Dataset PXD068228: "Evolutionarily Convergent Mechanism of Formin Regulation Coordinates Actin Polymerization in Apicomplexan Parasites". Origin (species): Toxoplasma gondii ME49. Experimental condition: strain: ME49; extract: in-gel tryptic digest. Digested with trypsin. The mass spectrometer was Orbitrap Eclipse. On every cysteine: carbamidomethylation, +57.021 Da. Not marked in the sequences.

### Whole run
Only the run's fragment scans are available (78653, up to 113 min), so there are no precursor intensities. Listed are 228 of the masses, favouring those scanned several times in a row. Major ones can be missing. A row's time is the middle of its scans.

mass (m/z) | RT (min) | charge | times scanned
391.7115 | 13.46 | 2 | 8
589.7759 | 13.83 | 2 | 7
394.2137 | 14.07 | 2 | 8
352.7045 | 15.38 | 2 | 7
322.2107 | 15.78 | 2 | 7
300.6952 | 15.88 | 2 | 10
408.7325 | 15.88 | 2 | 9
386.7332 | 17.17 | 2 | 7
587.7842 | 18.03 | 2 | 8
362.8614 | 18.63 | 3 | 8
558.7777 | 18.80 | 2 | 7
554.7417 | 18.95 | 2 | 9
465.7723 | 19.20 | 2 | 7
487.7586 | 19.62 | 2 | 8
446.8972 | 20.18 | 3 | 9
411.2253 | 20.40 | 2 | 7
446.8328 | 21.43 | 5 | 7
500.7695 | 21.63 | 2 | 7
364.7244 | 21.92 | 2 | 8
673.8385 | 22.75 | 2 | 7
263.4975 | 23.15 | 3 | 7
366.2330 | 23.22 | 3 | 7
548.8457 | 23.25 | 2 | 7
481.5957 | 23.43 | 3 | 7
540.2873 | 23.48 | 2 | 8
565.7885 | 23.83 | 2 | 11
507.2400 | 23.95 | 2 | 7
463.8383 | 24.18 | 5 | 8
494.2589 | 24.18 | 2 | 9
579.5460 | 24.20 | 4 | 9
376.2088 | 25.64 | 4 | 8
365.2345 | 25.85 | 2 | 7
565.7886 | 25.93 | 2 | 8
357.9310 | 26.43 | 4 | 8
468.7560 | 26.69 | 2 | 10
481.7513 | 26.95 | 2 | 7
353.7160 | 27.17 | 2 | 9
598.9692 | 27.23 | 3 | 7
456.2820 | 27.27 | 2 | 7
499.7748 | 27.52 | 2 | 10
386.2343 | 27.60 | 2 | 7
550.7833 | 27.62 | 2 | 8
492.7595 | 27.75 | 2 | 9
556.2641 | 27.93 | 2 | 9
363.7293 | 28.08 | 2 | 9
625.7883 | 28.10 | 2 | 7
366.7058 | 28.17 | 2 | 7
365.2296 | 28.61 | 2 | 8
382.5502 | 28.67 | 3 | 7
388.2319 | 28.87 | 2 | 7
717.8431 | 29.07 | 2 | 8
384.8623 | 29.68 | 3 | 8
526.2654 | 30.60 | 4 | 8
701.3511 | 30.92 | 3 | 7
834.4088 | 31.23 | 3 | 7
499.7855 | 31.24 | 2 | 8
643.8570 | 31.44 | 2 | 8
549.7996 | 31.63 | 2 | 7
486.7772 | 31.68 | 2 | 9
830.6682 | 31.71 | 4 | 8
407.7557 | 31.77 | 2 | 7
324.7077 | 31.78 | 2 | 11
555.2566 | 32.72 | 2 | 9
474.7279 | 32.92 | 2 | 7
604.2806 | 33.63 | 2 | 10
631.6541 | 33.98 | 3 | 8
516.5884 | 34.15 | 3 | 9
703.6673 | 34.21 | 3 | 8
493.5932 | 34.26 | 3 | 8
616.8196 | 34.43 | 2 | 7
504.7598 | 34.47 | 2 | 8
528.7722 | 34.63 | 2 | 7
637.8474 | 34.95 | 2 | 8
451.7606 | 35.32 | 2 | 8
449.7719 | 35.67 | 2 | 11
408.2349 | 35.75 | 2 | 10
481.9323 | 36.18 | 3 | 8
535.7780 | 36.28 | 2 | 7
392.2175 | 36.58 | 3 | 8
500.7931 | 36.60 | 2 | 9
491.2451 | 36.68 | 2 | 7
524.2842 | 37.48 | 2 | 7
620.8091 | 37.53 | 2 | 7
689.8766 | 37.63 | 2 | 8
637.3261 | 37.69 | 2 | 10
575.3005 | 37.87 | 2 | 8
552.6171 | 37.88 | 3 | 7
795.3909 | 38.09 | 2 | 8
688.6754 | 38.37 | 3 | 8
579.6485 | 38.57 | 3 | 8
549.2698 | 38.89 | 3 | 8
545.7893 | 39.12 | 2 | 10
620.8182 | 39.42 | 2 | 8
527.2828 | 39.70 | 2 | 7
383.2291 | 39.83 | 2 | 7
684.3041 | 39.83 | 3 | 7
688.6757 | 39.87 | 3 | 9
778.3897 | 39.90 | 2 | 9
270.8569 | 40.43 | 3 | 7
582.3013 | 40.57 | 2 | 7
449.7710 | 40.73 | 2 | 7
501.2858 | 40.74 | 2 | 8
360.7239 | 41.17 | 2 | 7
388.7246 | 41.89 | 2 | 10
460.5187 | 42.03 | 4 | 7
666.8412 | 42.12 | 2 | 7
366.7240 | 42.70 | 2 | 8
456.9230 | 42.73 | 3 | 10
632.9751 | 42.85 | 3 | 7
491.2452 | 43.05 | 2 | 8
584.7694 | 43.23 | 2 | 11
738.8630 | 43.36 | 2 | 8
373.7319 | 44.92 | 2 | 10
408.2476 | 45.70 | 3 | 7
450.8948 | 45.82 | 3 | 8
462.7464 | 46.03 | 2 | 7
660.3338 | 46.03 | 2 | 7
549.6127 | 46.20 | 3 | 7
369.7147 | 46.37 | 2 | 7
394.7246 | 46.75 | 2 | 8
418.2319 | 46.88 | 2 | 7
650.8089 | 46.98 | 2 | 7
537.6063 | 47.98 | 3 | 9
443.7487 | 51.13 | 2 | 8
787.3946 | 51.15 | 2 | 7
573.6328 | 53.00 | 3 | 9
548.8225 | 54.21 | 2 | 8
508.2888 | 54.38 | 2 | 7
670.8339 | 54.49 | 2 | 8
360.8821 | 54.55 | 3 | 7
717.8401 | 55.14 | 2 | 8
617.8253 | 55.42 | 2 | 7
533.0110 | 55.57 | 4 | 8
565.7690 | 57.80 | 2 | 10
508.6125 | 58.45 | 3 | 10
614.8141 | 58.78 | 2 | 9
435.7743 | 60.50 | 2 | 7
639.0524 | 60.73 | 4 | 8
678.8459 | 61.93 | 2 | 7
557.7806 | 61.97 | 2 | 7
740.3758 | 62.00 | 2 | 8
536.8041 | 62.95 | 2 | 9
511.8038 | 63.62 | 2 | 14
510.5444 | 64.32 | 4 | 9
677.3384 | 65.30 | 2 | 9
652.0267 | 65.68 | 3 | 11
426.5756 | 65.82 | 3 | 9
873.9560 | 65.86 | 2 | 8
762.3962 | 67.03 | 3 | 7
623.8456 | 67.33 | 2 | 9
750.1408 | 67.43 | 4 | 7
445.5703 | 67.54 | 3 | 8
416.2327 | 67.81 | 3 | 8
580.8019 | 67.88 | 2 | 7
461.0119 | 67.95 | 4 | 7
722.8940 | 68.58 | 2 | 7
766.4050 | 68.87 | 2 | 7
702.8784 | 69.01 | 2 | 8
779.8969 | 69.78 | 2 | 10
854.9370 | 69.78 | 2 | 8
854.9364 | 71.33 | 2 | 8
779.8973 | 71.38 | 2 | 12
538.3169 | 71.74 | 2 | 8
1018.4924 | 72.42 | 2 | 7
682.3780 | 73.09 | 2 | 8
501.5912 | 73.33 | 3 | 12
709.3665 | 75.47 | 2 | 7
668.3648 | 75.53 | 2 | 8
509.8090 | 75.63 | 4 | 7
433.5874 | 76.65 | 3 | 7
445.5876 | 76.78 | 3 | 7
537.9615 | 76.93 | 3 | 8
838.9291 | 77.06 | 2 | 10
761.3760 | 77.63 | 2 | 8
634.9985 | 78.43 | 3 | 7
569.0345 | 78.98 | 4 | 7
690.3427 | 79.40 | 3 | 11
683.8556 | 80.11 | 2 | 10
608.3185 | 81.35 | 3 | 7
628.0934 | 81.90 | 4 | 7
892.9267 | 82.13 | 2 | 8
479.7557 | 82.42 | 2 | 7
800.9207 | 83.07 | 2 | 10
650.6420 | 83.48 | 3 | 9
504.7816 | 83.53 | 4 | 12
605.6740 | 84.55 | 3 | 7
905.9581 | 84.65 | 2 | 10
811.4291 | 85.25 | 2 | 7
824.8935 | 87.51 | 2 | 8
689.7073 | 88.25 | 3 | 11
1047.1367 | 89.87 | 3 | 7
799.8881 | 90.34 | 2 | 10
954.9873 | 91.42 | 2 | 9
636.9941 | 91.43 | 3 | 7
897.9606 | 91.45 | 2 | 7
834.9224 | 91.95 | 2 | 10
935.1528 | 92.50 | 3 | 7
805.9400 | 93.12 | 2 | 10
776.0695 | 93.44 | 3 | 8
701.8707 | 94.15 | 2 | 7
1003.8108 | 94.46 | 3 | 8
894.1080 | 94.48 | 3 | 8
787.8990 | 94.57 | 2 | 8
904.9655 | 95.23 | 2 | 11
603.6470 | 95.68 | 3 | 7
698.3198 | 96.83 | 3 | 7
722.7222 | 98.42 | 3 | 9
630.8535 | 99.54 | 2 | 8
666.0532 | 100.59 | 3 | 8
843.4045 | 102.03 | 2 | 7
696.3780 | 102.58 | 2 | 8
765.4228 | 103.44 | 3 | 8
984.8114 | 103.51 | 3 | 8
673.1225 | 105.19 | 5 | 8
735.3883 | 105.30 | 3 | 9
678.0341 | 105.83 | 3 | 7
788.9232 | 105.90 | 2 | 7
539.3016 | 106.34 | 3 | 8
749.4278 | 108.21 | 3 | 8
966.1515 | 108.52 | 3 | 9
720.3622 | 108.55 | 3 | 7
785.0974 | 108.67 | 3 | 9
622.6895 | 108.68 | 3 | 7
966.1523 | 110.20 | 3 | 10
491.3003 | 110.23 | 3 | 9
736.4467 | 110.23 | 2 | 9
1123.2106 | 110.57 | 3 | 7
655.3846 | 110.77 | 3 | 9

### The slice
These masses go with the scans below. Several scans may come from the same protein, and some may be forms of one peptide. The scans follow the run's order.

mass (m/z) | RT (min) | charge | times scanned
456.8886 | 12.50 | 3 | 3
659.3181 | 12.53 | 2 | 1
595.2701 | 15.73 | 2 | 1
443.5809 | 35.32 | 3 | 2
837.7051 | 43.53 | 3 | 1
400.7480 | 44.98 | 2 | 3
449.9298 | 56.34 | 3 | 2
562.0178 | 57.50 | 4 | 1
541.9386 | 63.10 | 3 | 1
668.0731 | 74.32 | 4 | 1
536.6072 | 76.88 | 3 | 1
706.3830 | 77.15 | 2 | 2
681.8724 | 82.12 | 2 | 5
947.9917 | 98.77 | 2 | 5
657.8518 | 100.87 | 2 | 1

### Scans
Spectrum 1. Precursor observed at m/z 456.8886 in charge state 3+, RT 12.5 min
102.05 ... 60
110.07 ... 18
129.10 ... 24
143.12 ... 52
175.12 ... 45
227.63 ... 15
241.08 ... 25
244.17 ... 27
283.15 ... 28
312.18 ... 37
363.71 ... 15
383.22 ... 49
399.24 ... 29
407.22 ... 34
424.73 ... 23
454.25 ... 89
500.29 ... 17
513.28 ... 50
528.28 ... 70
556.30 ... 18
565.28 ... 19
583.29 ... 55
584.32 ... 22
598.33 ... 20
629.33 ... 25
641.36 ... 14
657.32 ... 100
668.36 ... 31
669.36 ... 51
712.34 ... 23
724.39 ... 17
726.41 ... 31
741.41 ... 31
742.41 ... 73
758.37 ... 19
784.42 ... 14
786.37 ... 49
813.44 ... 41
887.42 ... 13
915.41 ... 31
Fragment matches: 175.12 (y1), 312.18 (y2), 383.22 (y3), 454.25 (y4), 227.63 (y4++), 583.29 (y5), 712.34 (y6), 399.24 (b3), 528.28 (b4), 657.32 (b5), 786.37 (b6), 915.41 (b7), 565.28 (y5-H2O), 283.15 (y5-H2O++), 500.29 (a4), 629.33 (a5), 758.37 (a6), 887.42 (a7), 102.05 (imm(E)), 110.07 (imm(H))
Possible peptides:
* RLEEEEEAAHR: secure
From: Gliding-associated protein GAP70 (GAP70, S8F2K4)

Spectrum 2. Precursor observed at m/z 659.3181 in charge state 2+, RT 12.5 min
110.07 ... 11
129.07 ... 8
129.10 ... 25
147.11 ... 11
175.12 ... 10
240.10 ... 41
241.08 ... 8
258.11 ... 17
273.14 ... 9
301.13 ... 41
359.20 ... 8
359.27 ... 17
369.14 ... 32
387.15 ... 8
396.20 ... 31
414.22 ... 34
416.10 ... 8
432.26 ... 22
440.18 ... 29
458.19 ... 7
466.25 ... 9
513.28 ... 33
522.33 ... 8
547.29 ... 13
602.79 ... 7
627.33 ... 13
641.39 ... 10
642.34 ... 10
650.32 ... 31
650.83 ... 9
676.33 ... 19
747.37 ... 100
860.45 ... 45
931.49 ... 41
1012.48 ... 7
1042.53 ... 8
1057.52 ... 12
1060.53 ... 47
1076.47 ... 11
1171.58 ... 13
Fragment matches: 147.11 (y1), 432.26 (y3), 547.29 (y4), 676.33 (y5), 747.37 (y6), 860.45 (y7), 931.49 (y8), 466.25 (y8++), 1060.53 (y9), 258.11 (b2), 387.15 (b3), 458.19 (b4), 129.10 (y1-H2O), 1042.53 (y9-H2O), 240.10 (b2-H2O), 241.08 (b2-NH3), 369.14 (b3-H2O), 440.18 (b4-H2O), 650.32 (precursor-H2O++)
Possible peptides:
* EQEAIAEDERK: secure
From: Gliding-associated protein GAP70 (GAP70, S8F2K4)

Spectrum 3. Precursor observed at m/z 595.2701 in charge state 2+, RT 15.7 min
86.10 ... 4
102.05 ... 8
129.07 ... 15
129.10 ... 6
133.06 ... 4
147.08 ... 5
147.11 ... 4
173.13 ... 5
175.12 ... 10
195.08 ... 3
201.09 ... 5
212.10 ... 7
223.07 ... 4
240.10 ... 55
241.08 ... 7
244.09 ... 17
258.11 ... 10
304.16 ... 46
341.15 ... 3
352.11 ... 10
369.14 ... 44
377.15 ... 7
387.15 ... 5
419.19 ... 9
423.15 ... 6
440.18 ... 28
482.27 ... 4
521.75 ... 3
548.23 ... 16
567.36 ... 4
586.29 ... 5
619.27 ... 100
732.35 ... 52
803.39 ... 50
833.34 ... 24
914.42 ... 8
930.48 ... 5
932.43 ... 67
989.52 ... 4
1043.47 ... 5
Against scan 2, this peptide measures about 128.10 Da lighter. Recurring here: that scan's b2 and b3. Shifted by that mass: that scan's y3 to 304.16 (y2 here), y4 to 419.19 (y3 here), y5 to 548.23 (y4 here), y6 to 619.27 (y5 here), y7 to 732.35 (y6 here).
Fragment matches: 175.12 (y1), 304.16 (y2), 419.19 (y3), 548.23 (y4), 619.27 (y5), 732.35 (y6), 803.39 (y7), 932.43 (y8), 258.11 (b2), 387.15 (b3), 914.42 (y8-H2O), 1043.47 (y9-NH3), 521.75 (y9-H2O++), 240.10 (b2-H2O), 241.08 (b2-NH3), 369.14 (b3-H2O), 440.18 (b4-H2O), 102.05 (a1), 201.09 (int(EA)), 86.10 (imm(L/I))
Possible peptides:
* EQEAIAEDER: secure
From: Gliding-associated protein GAP70 (GAP70, S8F2K4)

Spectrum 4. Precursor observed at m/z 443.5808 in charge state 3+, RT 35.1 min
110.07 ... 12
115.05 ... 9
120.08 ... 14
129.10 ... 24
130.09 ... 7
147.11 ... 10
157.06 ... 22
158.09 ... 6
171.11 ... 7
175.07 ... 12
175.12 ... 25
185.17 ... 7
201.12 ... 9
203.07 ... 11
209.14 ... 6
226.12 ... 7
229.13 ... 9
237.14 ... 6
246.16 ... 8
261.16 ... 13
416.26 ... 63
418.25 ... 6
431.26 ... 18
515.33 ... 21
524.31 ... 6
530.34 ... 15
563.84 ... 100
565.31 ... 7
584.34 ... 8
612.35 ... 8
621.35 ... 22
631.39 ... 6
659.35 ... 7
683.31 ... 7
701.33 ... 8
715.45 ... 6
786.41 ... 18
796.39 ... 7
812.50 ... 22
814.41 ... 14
Fragment matches: 175.12 (y1), 246.16 (y2), 416.26 (y4), 515.33 (y5), 715.45 (y7), 812.50 (y8), 563.84 (y11++), 621.35 (y12++), 203.07 (b2), 701.33 (b7), 814.41 (b8), 158.09 (y1-NH3), 229.13 (y2-NH3), 612.35 (y12-H2O++), 683.31 (b7-H2O), 796.39 (b8-H2O), 175.07 (a2), 786.41 (a8), 171.11 (int(GI)), 201.12 (int(SL))
Possible peptides:
* SDGTRPSLVGIAR: secure
From: Aspartic protease 3 (ASP3, Q6J6C2)

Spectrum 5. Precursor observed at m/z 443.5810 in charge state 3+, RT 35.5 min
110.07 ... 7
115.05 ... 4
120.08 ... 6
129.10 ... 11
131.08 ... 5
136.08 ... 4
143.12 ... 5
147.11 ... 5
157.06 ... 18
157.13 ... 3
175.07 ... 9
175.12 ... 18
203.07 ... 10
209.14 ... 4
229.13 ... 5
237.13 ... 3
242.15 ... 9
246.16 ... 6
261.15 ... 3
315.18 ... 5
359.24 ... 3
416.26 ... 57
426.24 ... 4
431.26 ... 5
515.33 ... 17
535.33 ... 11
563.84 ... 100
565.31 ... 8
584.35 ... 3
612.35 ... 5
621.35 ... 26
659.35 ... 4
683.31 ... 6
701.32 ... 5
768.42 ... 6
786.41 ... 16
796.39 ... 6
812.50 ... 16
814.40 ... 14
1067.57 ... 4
Same precursor as scan 4 and at about the same time. The peaks in common include that scan's b8, y1, y2, y4, y5, y8, y11++ and y12++.
Fragment matches: 175.12 (y1), 246.16 (y2), 359.24 (y3), 416.26 (y4), 515.33 (y5), 812.50 (y8), 535.33 (y10++), 563.84 (y11++), 621.35 (y12++), 203.07 (b2), 701.32 (b7), 814.40 (b8), 229.13 (y2-NH3), 612.35 (y12-H2O++), 683.31 (b7-H2O), 796.39 (b8-H2O), 175.07 (a2), 786.41 (a8), 242.15 (int(GIA)), 315.18 (int(GTR))
Possible peptides:
* SDGTRPSLVGIAR: secure
From: Aspartic protease 3 (ASP3, Q6J6C2)

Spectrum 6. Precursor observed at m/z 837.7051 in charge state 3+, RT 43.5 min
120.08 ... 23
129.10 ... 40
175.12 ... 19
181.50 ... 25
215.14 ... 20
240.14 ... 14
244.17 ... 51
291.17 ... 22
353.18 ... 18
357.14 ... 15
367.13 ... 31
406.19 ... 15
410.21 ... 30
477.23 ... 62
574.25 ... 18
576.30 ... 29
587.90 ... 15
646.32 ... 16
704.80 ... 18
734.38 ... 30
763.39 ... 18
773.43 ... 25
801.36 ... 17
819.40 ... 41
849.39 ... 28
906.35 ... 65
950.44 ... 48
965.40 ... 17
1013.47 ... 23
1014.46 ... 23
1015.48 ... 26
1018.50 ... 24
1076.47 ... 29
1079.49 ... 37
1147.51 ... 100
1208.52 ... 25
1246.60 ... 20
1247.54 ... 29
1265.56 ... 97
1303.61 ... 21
Fragment matches: 291.17 (y3), 406.19 (y4), 477.23 (y5), 576.30 (y6), 734.38 (y8), 849.39 (y9), 950.44 (y10), 1079.49 (y11), 1208.52 (y12), 1265.56 (y13), 906.35 (b9), 1076.47 (b11), 574.25 (b12++), 129.10 (y1-H2O), 1247.54 (y13-H2O)
Possible peptides:
* NKDSSDSGDVAAVGEETDSAVADGSK: secure
From: Aspartic protease 3 (ASP3, Q6J6C2)

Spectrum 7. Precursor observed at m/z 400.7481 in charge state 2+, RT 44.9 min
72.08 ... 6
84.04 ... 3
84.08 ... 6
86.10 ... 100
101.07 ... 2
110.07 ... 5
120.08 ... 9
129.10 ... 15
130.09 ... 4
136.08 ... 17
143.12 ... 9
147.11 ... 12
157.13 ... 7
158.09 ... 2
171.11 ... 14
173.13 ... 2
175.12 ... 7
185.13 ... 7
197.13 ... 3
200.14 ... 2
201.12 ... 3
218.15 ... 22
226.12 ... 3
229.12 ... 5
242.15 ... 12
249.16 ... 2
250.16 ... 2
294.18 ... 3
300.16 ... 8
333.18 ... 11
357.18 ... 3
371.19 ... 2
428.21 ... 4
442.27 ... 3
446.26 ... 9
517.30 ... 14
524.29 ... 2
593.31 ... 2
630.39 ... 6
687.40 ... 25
Fragment matches: 147.11 (y1), 218.15 (y2), 333.18 (y3), 446.26 (y4), 517.30 (y5), 630.39 (y6), 687.40 (y7), 171.11 (b2), 129.10 (y1-H2O), 130.09 (y1-NH3), 200.14 (y2-H2O), 201.12 (y2-NH3), 143.12 (a2), 157.13 (int(LA-CO)), 185.13 (int(LA)), 229.12 (int(LD)), 242.15 (int(GLA)), 300.16 (int(ALD)), 371.19 (int(ALDA)), 84.08 (imm(K-NH3)), 86.10 (imm(L/I))
Possible peptides:
* IGLALDAK: secure
From: G-patch domain-containing protein (TGME49_233080, A0A125YSI1)

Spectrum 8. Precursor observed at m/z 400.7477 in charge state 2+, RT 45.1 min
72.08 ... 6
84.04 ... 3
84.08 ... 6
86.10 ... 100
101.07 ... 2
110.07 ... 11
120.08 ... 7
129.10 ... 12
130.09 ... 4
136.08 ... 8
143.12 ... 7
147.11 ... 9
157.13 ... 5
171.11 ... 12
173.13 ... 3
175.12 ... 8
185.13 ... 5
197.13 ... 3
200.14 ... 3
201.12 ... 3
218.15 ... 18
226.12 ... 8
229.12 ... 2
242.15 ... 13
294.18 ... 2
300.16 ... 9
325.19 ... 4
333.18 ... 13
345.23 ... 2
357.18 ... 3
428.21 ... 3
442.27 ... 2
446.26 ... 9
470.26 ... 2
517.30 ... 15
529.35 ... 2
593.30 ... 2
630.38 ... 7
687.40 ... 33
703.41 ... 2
Same precursor as scan 7 and at about the same time. The peaks in common include that scan's b2, y1, y2, y3, y4, y5, y6 and y7.
Fragment matches: 147.11 (y1), 218.15 (y2), 333.18 (y3), 446.26 (y4), 517.30 (y5), 630.38 (y6), 687.40 (y7), 171.11 (b2), 129.10 (y1-H2O), 130.09 (y1-NH3), 200.14 (y2-H2O), 201.12 (y2-NH3), 143.12 (a2), 157.13 (int(LA-CO)), 185.13 (int(LA)), 229.12 (int(LD)), 242.15 (int(GLA)), 300.16 (int(ALD)), 84.08 (imm(K-NH3)), 86.10 (imm(L/I))
Possible peptides:
* IGLALDAK: secure
From: G-patch domain-containing protein (TGME49_233080, A0A125YSI1)

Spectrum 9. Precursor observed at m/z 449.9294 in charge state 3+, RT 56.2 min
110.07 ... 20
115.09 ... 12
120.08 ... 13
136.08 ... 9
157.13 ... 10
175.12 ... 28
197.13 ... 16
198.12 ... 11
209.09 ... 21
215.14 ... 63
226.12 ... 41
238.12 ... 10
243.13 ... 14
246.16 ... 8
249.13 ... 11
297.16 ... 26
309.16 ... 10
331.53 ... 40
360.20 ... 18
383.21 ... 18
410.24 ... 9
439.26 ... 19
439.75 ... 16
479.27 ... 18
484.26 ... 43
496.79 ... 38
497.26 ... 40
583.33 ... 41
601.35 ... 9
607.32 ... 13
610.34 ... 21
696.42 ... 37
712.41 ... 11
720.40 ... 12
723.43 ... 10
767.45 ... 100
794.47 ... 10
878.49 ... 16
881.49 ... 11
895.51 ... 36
Fragment matches: 175.12 (y1), 246.16 (y2), 383.21 (y3), 484.26 (y4), 583.33 (y5), 696.42 (y6), 767.45 (y7), 895.51 (y8), 496.79 (y9++), 331.53 (y9+++), 243.13 (b2), 878.49 (y8-NH3), 439.26 (y8-H2O++), 439.75 (y8-NH3++), 601.35 (y11-NH3++), 215.14 (a2), 297.16 (int(PQA)), 410.24 (int(LPQA)), 110.07 (imm(H))
Possible peptides:
* EILPQALVTHAR: secure
From: G-patch domain-containing protein (TGME49_233080, A0A125YSI1)
Another precursor seems to contribute: QPGALSALLHANR, 3+, precursor 449.92. Ions: 226.12 (b2), 360.20 (y3), 497.26 (y4), 610.34 (y5), 723.43 (y6), 794.47 (y7), 881.49 (y8)

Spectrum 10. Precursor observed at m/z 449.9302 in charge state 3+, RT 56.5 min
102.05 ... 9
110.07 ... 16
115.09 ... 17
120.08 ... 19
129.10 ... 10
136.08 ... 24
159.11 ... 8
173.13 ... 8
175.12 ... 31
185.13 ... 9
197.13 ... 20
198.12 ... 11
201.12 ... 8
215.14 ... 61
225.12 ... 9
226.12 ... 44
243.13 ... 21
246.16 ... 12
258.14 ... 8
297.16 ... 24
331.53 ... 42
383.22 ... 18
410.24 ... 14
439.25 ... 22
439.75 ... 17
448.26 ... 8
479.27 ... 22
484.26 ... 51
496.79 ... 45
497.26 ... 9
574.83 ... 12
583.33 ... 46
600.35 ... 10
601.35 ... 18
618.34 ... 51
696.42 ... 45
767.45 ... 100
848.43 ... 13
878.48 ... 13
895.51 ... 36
The same precursor as scan 9 and at about the same time. Shared peaks include scan 9's y3, y4, y5, y6, y7, y8, y9++ and y9+++.
Fragment matches: 175.12 (y1), 246.16 (y2), 383.22 (y3), 484.26 (y4), 583.33 (y5), 696.42 (y6), 767.45 (y7), 895.51 (y8), 448.26 (y8++), 496.79 (y9++), 331.53 (y9+++), 243.13 (b2), 878.48 (y8-NH3), 439.25 (y8-H2O++), 439.75 (y8-NH3++), 225.12 (b2-H2O), 102.05 (a1), 215.14 (a2), 173.13 (int(VT-CO)), 185.13 (int(AL)), 198.12 (int(PQ-CO)), 201.12 (int(VT)), 226.12 (int(PQ)), 297.16 (int(PQA)), 410.24 (int(LPQA)), 110.07 (imm(H))
Possible peptides:
* EILPQALVTHAR: secure
From: G-patch domain-containing protein (TGME49_233080, A0A125YSI1)

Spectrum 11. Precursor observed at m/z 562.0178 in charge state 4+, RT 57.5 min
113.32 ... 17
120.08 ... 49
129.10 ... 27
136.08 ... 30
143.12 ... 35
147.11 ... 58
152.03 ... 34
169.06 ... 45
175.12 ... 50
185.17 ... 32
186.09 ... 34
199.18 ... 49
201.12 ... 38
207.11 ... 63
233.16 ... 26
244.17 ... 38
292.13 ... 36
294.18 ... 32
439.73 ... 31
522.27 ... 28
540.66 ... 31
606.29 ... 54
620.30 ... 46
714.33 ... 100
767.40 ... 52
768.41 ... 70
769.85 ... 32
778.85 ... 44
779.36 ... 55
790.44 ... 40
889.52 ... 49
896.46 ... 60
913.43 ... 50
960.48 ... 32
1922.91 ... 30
Fragment matches: 147.11 (y1), 294.18 (y2), 960.48 (y8), 606.29 (y11++), 714.33 (y13++), 778.85 (y14++), 913.43 (y17++), 186.09 (b2), 129.10 (y1-H2O), 769.85 (y14-H2O++), 169.06 (b2-NH3), 292.13 (int(SFG)), 120.08 (imm(F))
Possible peptides:
* GQSFGLVESEGGHNMHGNIFK: probable
From: Aspartic protease 3 (ASP3, Q6J6C2)

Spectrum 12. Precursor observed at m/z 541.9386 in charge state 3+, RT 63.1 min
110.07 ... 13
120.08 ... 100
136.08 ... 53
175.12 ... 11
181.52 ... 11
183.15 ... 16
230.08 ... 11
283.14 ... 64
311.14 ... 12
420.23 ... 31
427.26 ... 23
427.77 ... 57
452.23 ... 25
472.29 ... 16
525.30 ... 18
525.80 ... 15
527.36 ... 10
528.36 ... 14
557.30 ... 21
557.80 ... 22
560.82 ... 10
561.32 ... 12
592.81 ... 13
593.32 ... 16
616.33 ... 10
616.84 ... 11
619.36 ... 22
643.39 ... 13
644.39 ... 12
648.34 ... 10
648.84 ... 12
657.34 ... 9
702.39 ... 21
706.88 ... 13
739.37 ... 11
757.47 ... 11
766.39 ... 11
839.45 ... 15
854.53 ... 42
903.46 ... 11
Fragment matches: 175.12 (y1), 472.29 (y4), 619.36 (y5), 766.39 (y6), 903.46 (y7), 452.23 (y7++), 557.30 (y9++), 592.81 (y10++), 657.34 (y11++), 311.14 (b2), 702.39 (y6-CH4SO), 839.45 (y7-CH4SO), 420.23 (y7-CH4SO++), 525.30 (y9-CH4SO++), 560.82 (y10-CH4SO++), 648.34 (y11-H2O++), 648.84 (y11-NH3++), 283.14 (a2), 110.07 (imm(H)), 120.08 (imm(F)), 136.08 (imm(Y)), 557.80 (y9++ isotope), 561.32 (y10-CH4SO++ isotope), 593.32 (y10++ isotope)
Possible peptides:
* FYEAPIHM[Oxidation]FPVTR: secure
From: Aspartic protease 3 (ASP3, Q6J6C2)

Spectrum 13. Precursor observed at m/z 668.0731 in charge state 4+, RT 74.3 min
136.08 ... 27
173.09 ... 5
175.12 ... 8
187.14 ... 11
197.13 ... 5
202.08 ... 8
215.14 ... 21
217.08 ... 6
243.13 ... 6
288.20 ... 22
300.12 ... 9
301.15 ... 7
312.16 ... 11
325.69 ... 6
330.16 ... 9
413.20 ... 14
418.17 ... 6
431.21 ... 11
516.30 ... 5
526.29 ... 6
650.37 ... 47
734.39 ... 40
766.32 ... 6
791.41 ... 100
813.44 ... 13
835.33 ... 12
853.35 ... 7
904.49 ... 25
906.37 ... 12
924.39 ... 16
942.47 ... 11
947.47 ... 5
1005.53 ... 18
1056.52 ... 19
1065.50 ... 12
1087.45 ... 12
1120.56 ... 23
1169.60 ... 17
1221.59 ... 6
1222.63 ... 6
Fragment matches: 175.12 (y1), 288.20 (y2), 650.37 (y6), 325.69 (y6++), 813.44 (y7), 942.47 (y8), 1056.52 (y9), 1169.60 (y10), 766.32 (b7), 853.35 (b8), 924.39 (b9), 1087.45 (b10), 835.33 (b8-H2O), 418.17 (b8-H2O++), 906.37 (b9-H2O), 301.15 (int(SNV)), 136.08 (imm(Y))
Possible peptides:
* AVHNDDNSAYLSNVLNEYPGAHIR: probable
From: Aspartic protease 3 (ASP3, Q6J6C2)
Another precursor seems to contribute: LTDTLGPSFDIR, 2+, precursor 667.85. Ions: 215.14 (b2), 330.16 (b3), 431.21 (b4), 734.39 (y6), 791.41 (y7), 904.49 (y8), 1005.53 (y9), 1120.56 (y10)

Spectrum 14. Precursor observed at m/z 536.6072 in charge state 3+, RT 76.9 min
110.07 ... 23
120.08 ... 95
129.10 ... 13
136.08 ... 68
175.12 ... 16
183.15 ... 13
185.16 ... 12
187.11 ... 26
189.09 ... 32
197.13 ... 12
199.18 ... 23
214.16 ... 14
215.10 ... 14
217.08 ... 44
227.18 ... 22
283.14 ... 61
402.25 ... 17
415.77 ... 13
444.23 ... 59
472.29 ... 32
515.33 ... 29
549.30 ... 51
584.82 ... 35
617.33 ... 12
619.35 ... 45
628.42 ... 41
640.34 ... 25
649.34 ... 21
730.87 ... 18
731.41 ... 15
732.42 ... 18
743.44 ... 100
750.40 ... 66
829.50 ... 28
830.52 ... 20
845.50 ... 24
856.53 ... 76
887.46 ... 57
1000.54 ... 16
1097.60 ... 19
Compared with scan 12, this peptide measures about 15.99 Da lighter. Recurring here: that scan's y1, y4 and y5. Moved by the same mass, divided by the ion's charge: that scan's y6 to 750.40, y7 to 887.46, y7++ to 444.23, y9++ to 549.30, y10++ to 584.82.
Fragment matches: 175.12 (y1), 472.29 (y4), 619.35 (y5), 750.40 (y6), 887.46 (y7), 444.23 (y7++), 1000.54 (y8), 1097.60 (y9), 549.30 (y9++), 584.82 (y10++), 649.34 (y11++), 730.87 (y12++), 640.34 (y11-H2O++), 283.14 (a2), 197.13 (int(PV)), 110.07 (imm(H)), 120.08 (imm(F)), 136.08 (imm(Y))
Possible peptides:
* FYEAPIHMFPVTR: secure
From: Aspartic protease 3 (ASP3, Q6J6C2)

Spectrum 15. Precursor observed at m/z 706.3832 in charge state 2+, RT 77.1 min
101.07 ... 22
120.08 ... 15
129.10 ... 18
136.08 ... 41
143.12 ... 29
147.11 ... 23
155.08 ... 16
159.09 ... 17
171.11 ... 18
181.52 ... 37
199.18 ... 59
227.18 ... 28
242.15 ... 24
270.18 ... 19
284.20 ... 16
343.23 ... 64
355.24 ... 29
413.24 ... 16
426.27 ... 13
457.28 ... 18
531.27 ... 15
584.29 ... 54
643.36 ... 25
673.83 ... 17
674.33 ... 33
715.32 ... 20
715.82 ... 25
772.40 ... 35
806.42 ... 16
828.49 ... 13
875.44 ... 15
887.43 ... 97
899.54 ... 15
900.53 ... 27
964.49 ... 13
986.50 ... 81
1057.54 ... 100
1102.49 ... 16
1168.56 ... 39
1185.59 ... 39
Fragment matches: 147.11 (y1), 343.23 (y3), 457.28 (y4), 643.36 (y5), 772.40 (y6), 887.43 (y7), 986.50 (y8), 1057.54 (y9), 1185.59 (y10), 227.18 (b2), 355.24 (b3), 426.27 (b4), 129.10 (y1-H2O), 1168.56 (y10-NH3), 584.29 (y10-H2O++), 199.18 (a2), 143.12 (int(AV-CO)), 171.11 (int(AV)), 242.15 (int(LQ)), 101.07 (imm(Q)), 159.09 (imm(W))
Possible peptides:
* LLQAVDEWNPVK: secure
From: G-patch domain-containing protein (TGME49_233080, A0A125YSI1)

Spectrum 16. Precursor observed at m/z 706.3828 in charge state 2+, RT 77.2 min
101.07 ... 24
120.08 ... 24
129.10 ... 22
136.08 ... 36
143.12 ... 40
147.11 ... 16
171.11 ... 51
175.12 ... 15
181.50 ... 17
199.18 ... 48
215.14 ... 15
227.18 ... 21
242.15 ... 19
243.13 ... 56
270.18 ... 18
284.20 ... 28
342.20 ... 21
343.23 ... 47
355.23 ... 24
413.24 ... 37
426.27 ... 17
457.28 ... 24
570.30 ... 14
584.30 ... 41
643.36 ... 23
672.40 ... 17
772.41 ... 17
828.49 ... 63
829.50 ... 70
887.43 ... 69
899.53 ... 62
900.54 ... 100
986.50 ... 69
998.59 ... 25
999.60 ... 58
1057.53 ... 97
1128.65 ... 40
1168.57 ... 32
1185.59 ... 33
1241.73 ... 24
The same precursor as scan 15 and at about the same time. The peaks in common include scan 15's y3, y4, y5, y6, y7, y8, y9 and y10.
Fragment matches: 147.11 (y1), 343.23 (y3), 457.28 (y4), 643.36 (y5), 772.41 (y6), 887.43 (y7), 986.50 (y8), 1057.53 (y9), 1185.59 (y10), 227.18 (b2), 355.23 (b3), 426.27 (b4), 129.10 (y1-H2O), 1168.57 (y10-NH3), 584.30 (y10-H2O++), 199.18 (a2), 101.07 (imm(Q))
Possible peptides:
* LLQAVDEWNPVK: secure
From: G-patch domain-containing protein (TGME49_233080, A0A125YSI1)

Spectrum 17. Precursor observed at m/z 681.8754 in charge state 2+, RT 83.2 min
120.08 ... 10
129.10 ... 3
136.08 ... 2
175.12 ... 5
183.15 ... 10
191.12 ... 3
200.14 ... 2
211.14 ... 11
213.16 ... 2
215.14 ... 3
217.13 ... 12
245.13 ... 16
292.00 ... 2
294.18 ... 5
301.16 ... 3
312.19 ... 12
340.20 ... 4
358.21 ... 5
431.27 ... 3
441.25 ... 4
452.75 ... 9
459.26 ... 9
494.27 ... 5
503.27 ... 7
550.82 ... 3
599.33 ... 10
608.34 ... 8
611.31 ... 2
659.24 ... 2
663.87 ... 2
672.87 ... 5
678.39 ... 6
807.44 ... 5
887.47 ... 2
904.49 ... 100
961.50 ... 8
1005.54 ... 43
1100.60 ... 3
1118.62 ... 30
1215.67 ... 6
Fragment matches: 175.12 (y1), 678.39 (y5), 807.44 (y6), 904.49 (y7), 452.75 (y7++), 1005.54 (y8), 503.27 (y8++), 1118.62 (y9), 1215.67 (y10), 608.34 (y10++), 245.13 (b2), 358.21 (b3), 459.26 (b4), 494.27 (y8-H2O++), 599.33 (y10-H2O++), 340.20 (b3-H2O), 441.25 (b4-H2O), 217.13 (a2), 431.27 (a4), 672.87 (precursor-H2O++), 183.15 (int(PL-CO)), 211.14 (int(PL)), 213.16 (int(LV)), 215.14 (int(LT)), 294.18 (int(PLT-H2O)), 312.19 (int(PLT)), 120.08 (imm(F)), 136.08 (imm(Y))
Possible peptides:
* FPLTPEQYLVR: secure
From: Aspartic protease 3 (ASP3, Q6J6C2)

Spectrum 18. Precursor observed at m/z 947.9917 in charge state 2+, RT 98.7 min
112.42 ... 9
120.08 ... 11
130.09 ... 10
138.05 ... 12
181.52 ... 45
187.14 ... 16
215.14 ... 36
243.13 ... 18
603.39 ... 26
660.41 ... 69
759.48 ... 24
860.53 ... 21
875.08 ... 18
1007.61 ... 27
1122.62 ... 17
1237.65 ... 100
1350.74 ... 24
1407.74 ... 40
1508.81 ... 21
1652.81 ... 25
Fragment matches: 603.39 (y5), 660.41 (y6), 759.48 (y7), 860.53 (y8), 1007.61 (y9), 1122.62 (y10), 1237.65 (y11), 1350.74 (y12), 1407.74 (y13), 1508.81 (y14), 243.13 (b2), 130.09 (y1-NH3), 215.14 (a2), 120.08 (imm(F))
Possible peptides:
* IEGSTGIDDFTVGPFLVK: secure
From: Aspartic protease 3 (ASP3, Q6J6C2)

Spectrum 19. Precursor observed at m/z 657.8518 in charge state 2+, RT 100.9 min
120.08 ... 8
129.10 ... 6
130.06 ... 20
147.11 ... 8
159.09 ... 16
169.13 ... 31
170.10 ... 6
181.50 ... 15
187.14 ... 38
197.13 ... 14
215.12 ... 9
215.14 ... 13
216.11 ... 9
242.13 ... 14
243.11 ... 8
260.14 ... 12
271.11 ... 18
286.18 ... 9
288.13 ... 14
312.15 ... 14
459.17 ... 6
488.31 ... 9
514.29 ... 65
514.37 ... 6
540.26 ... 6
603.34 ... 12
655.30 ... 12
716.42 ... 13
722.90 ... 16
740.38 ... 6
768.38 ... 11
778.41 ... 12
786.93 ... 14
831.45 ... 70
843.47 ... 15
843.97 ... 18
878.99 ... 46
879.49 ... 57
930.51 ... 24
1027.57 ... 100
Fragment matches: 147.11 (y1), 488.31 (y4), 603.34 (y5), 716.42 (y6), 831.45 (y7), 930.51 (y8), 1027.57 (y9), 514.29 (y9++), 288.13 (b2), 129.10 (y1-H2O), 260.14 (a2), 169.13 (int(PV-CO)), 197.13 (int(PV)), 312.15 (int(PVD)), 459.17 (int(DIDD)), 540.26 (int(PVDID)), 655.30 (int(PVDIDD)), 159.09 (imm(W))
Possible peptides:
* WTPVDIDDLLK: secure
From: G-patch domain-containing protein (TGME49_233080, A0A125YSI1)

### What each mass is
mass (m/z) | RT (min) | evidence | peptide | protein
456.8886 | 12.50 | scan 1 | RLEEEEEAAHR | GAP70
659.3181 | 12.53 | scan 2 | EQEAIAEDERK | GAP70
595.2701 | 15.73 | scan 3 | EQEAIAEDER | GAP70
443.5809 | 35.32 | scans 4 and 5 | SDGTRPSLVGIAR | ASP3
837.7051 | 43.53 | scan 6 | NKDSSDSGDVAAVGEETDSAVADGSK | ASP3
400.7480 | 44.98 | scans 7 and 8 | IGLALDAK | G-patch domain-containing protein (A0A125YSI1)
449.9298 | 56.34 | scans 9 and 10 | EILPQALVTHAR | G-patch domain-containing protein (A0A125YSI1)
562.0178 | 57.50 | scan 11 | GQSFGLVESEGGHNMHGNIFK | ASP3
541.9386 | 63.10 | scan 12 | FYEAPIHM[Oxidation]FPVTR | ASP3
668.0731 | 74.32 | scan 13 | AVHNDDNSAYLSNVLNEYPGAHIR | ASP3
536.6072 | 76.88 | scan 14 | FYEAPIHMFPVTR | ASP3
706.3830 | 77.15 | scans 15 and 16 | LLQAVDEWNPVK | G-patch domain-containing protein (A0A125YSI1)
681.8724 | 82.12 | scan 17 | FPLTPEQYLVR | ASP3
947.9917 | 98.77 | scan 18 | IEGSTGIDDFTVGPFLVK | ASP3
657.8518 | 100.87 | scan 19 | WTPVDIDDLLK | G-patch domain-containing protein (A0A125YSI1)

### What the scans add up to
- Scans 1, 2 and 3: 3 peptides of Gliding-associated protein GAP70 (GAP70, S8F2K4). These scans cover residues 28-38 and 240-250 of its 353 residues.
- Scans 4, 5, 6, 11, 12, 13, 14, 17 and 18: 7 peptides of Aspartic protease 3 (ASP3, Q6J6C2). These scans cover residues 233-258, 349-387, 447-459, 538-548 and 589-625 of its 643 residues.
- Scans 7, 8, 9, 10, 15, 16 and 19: 4 peptides of G-patch domain-containing protein (TGME49_233080, A0A125YSI1). These scans cover residues 1044-1055, 1087-1094, 1203-1214 and 1386-1396 of its 1415 residues.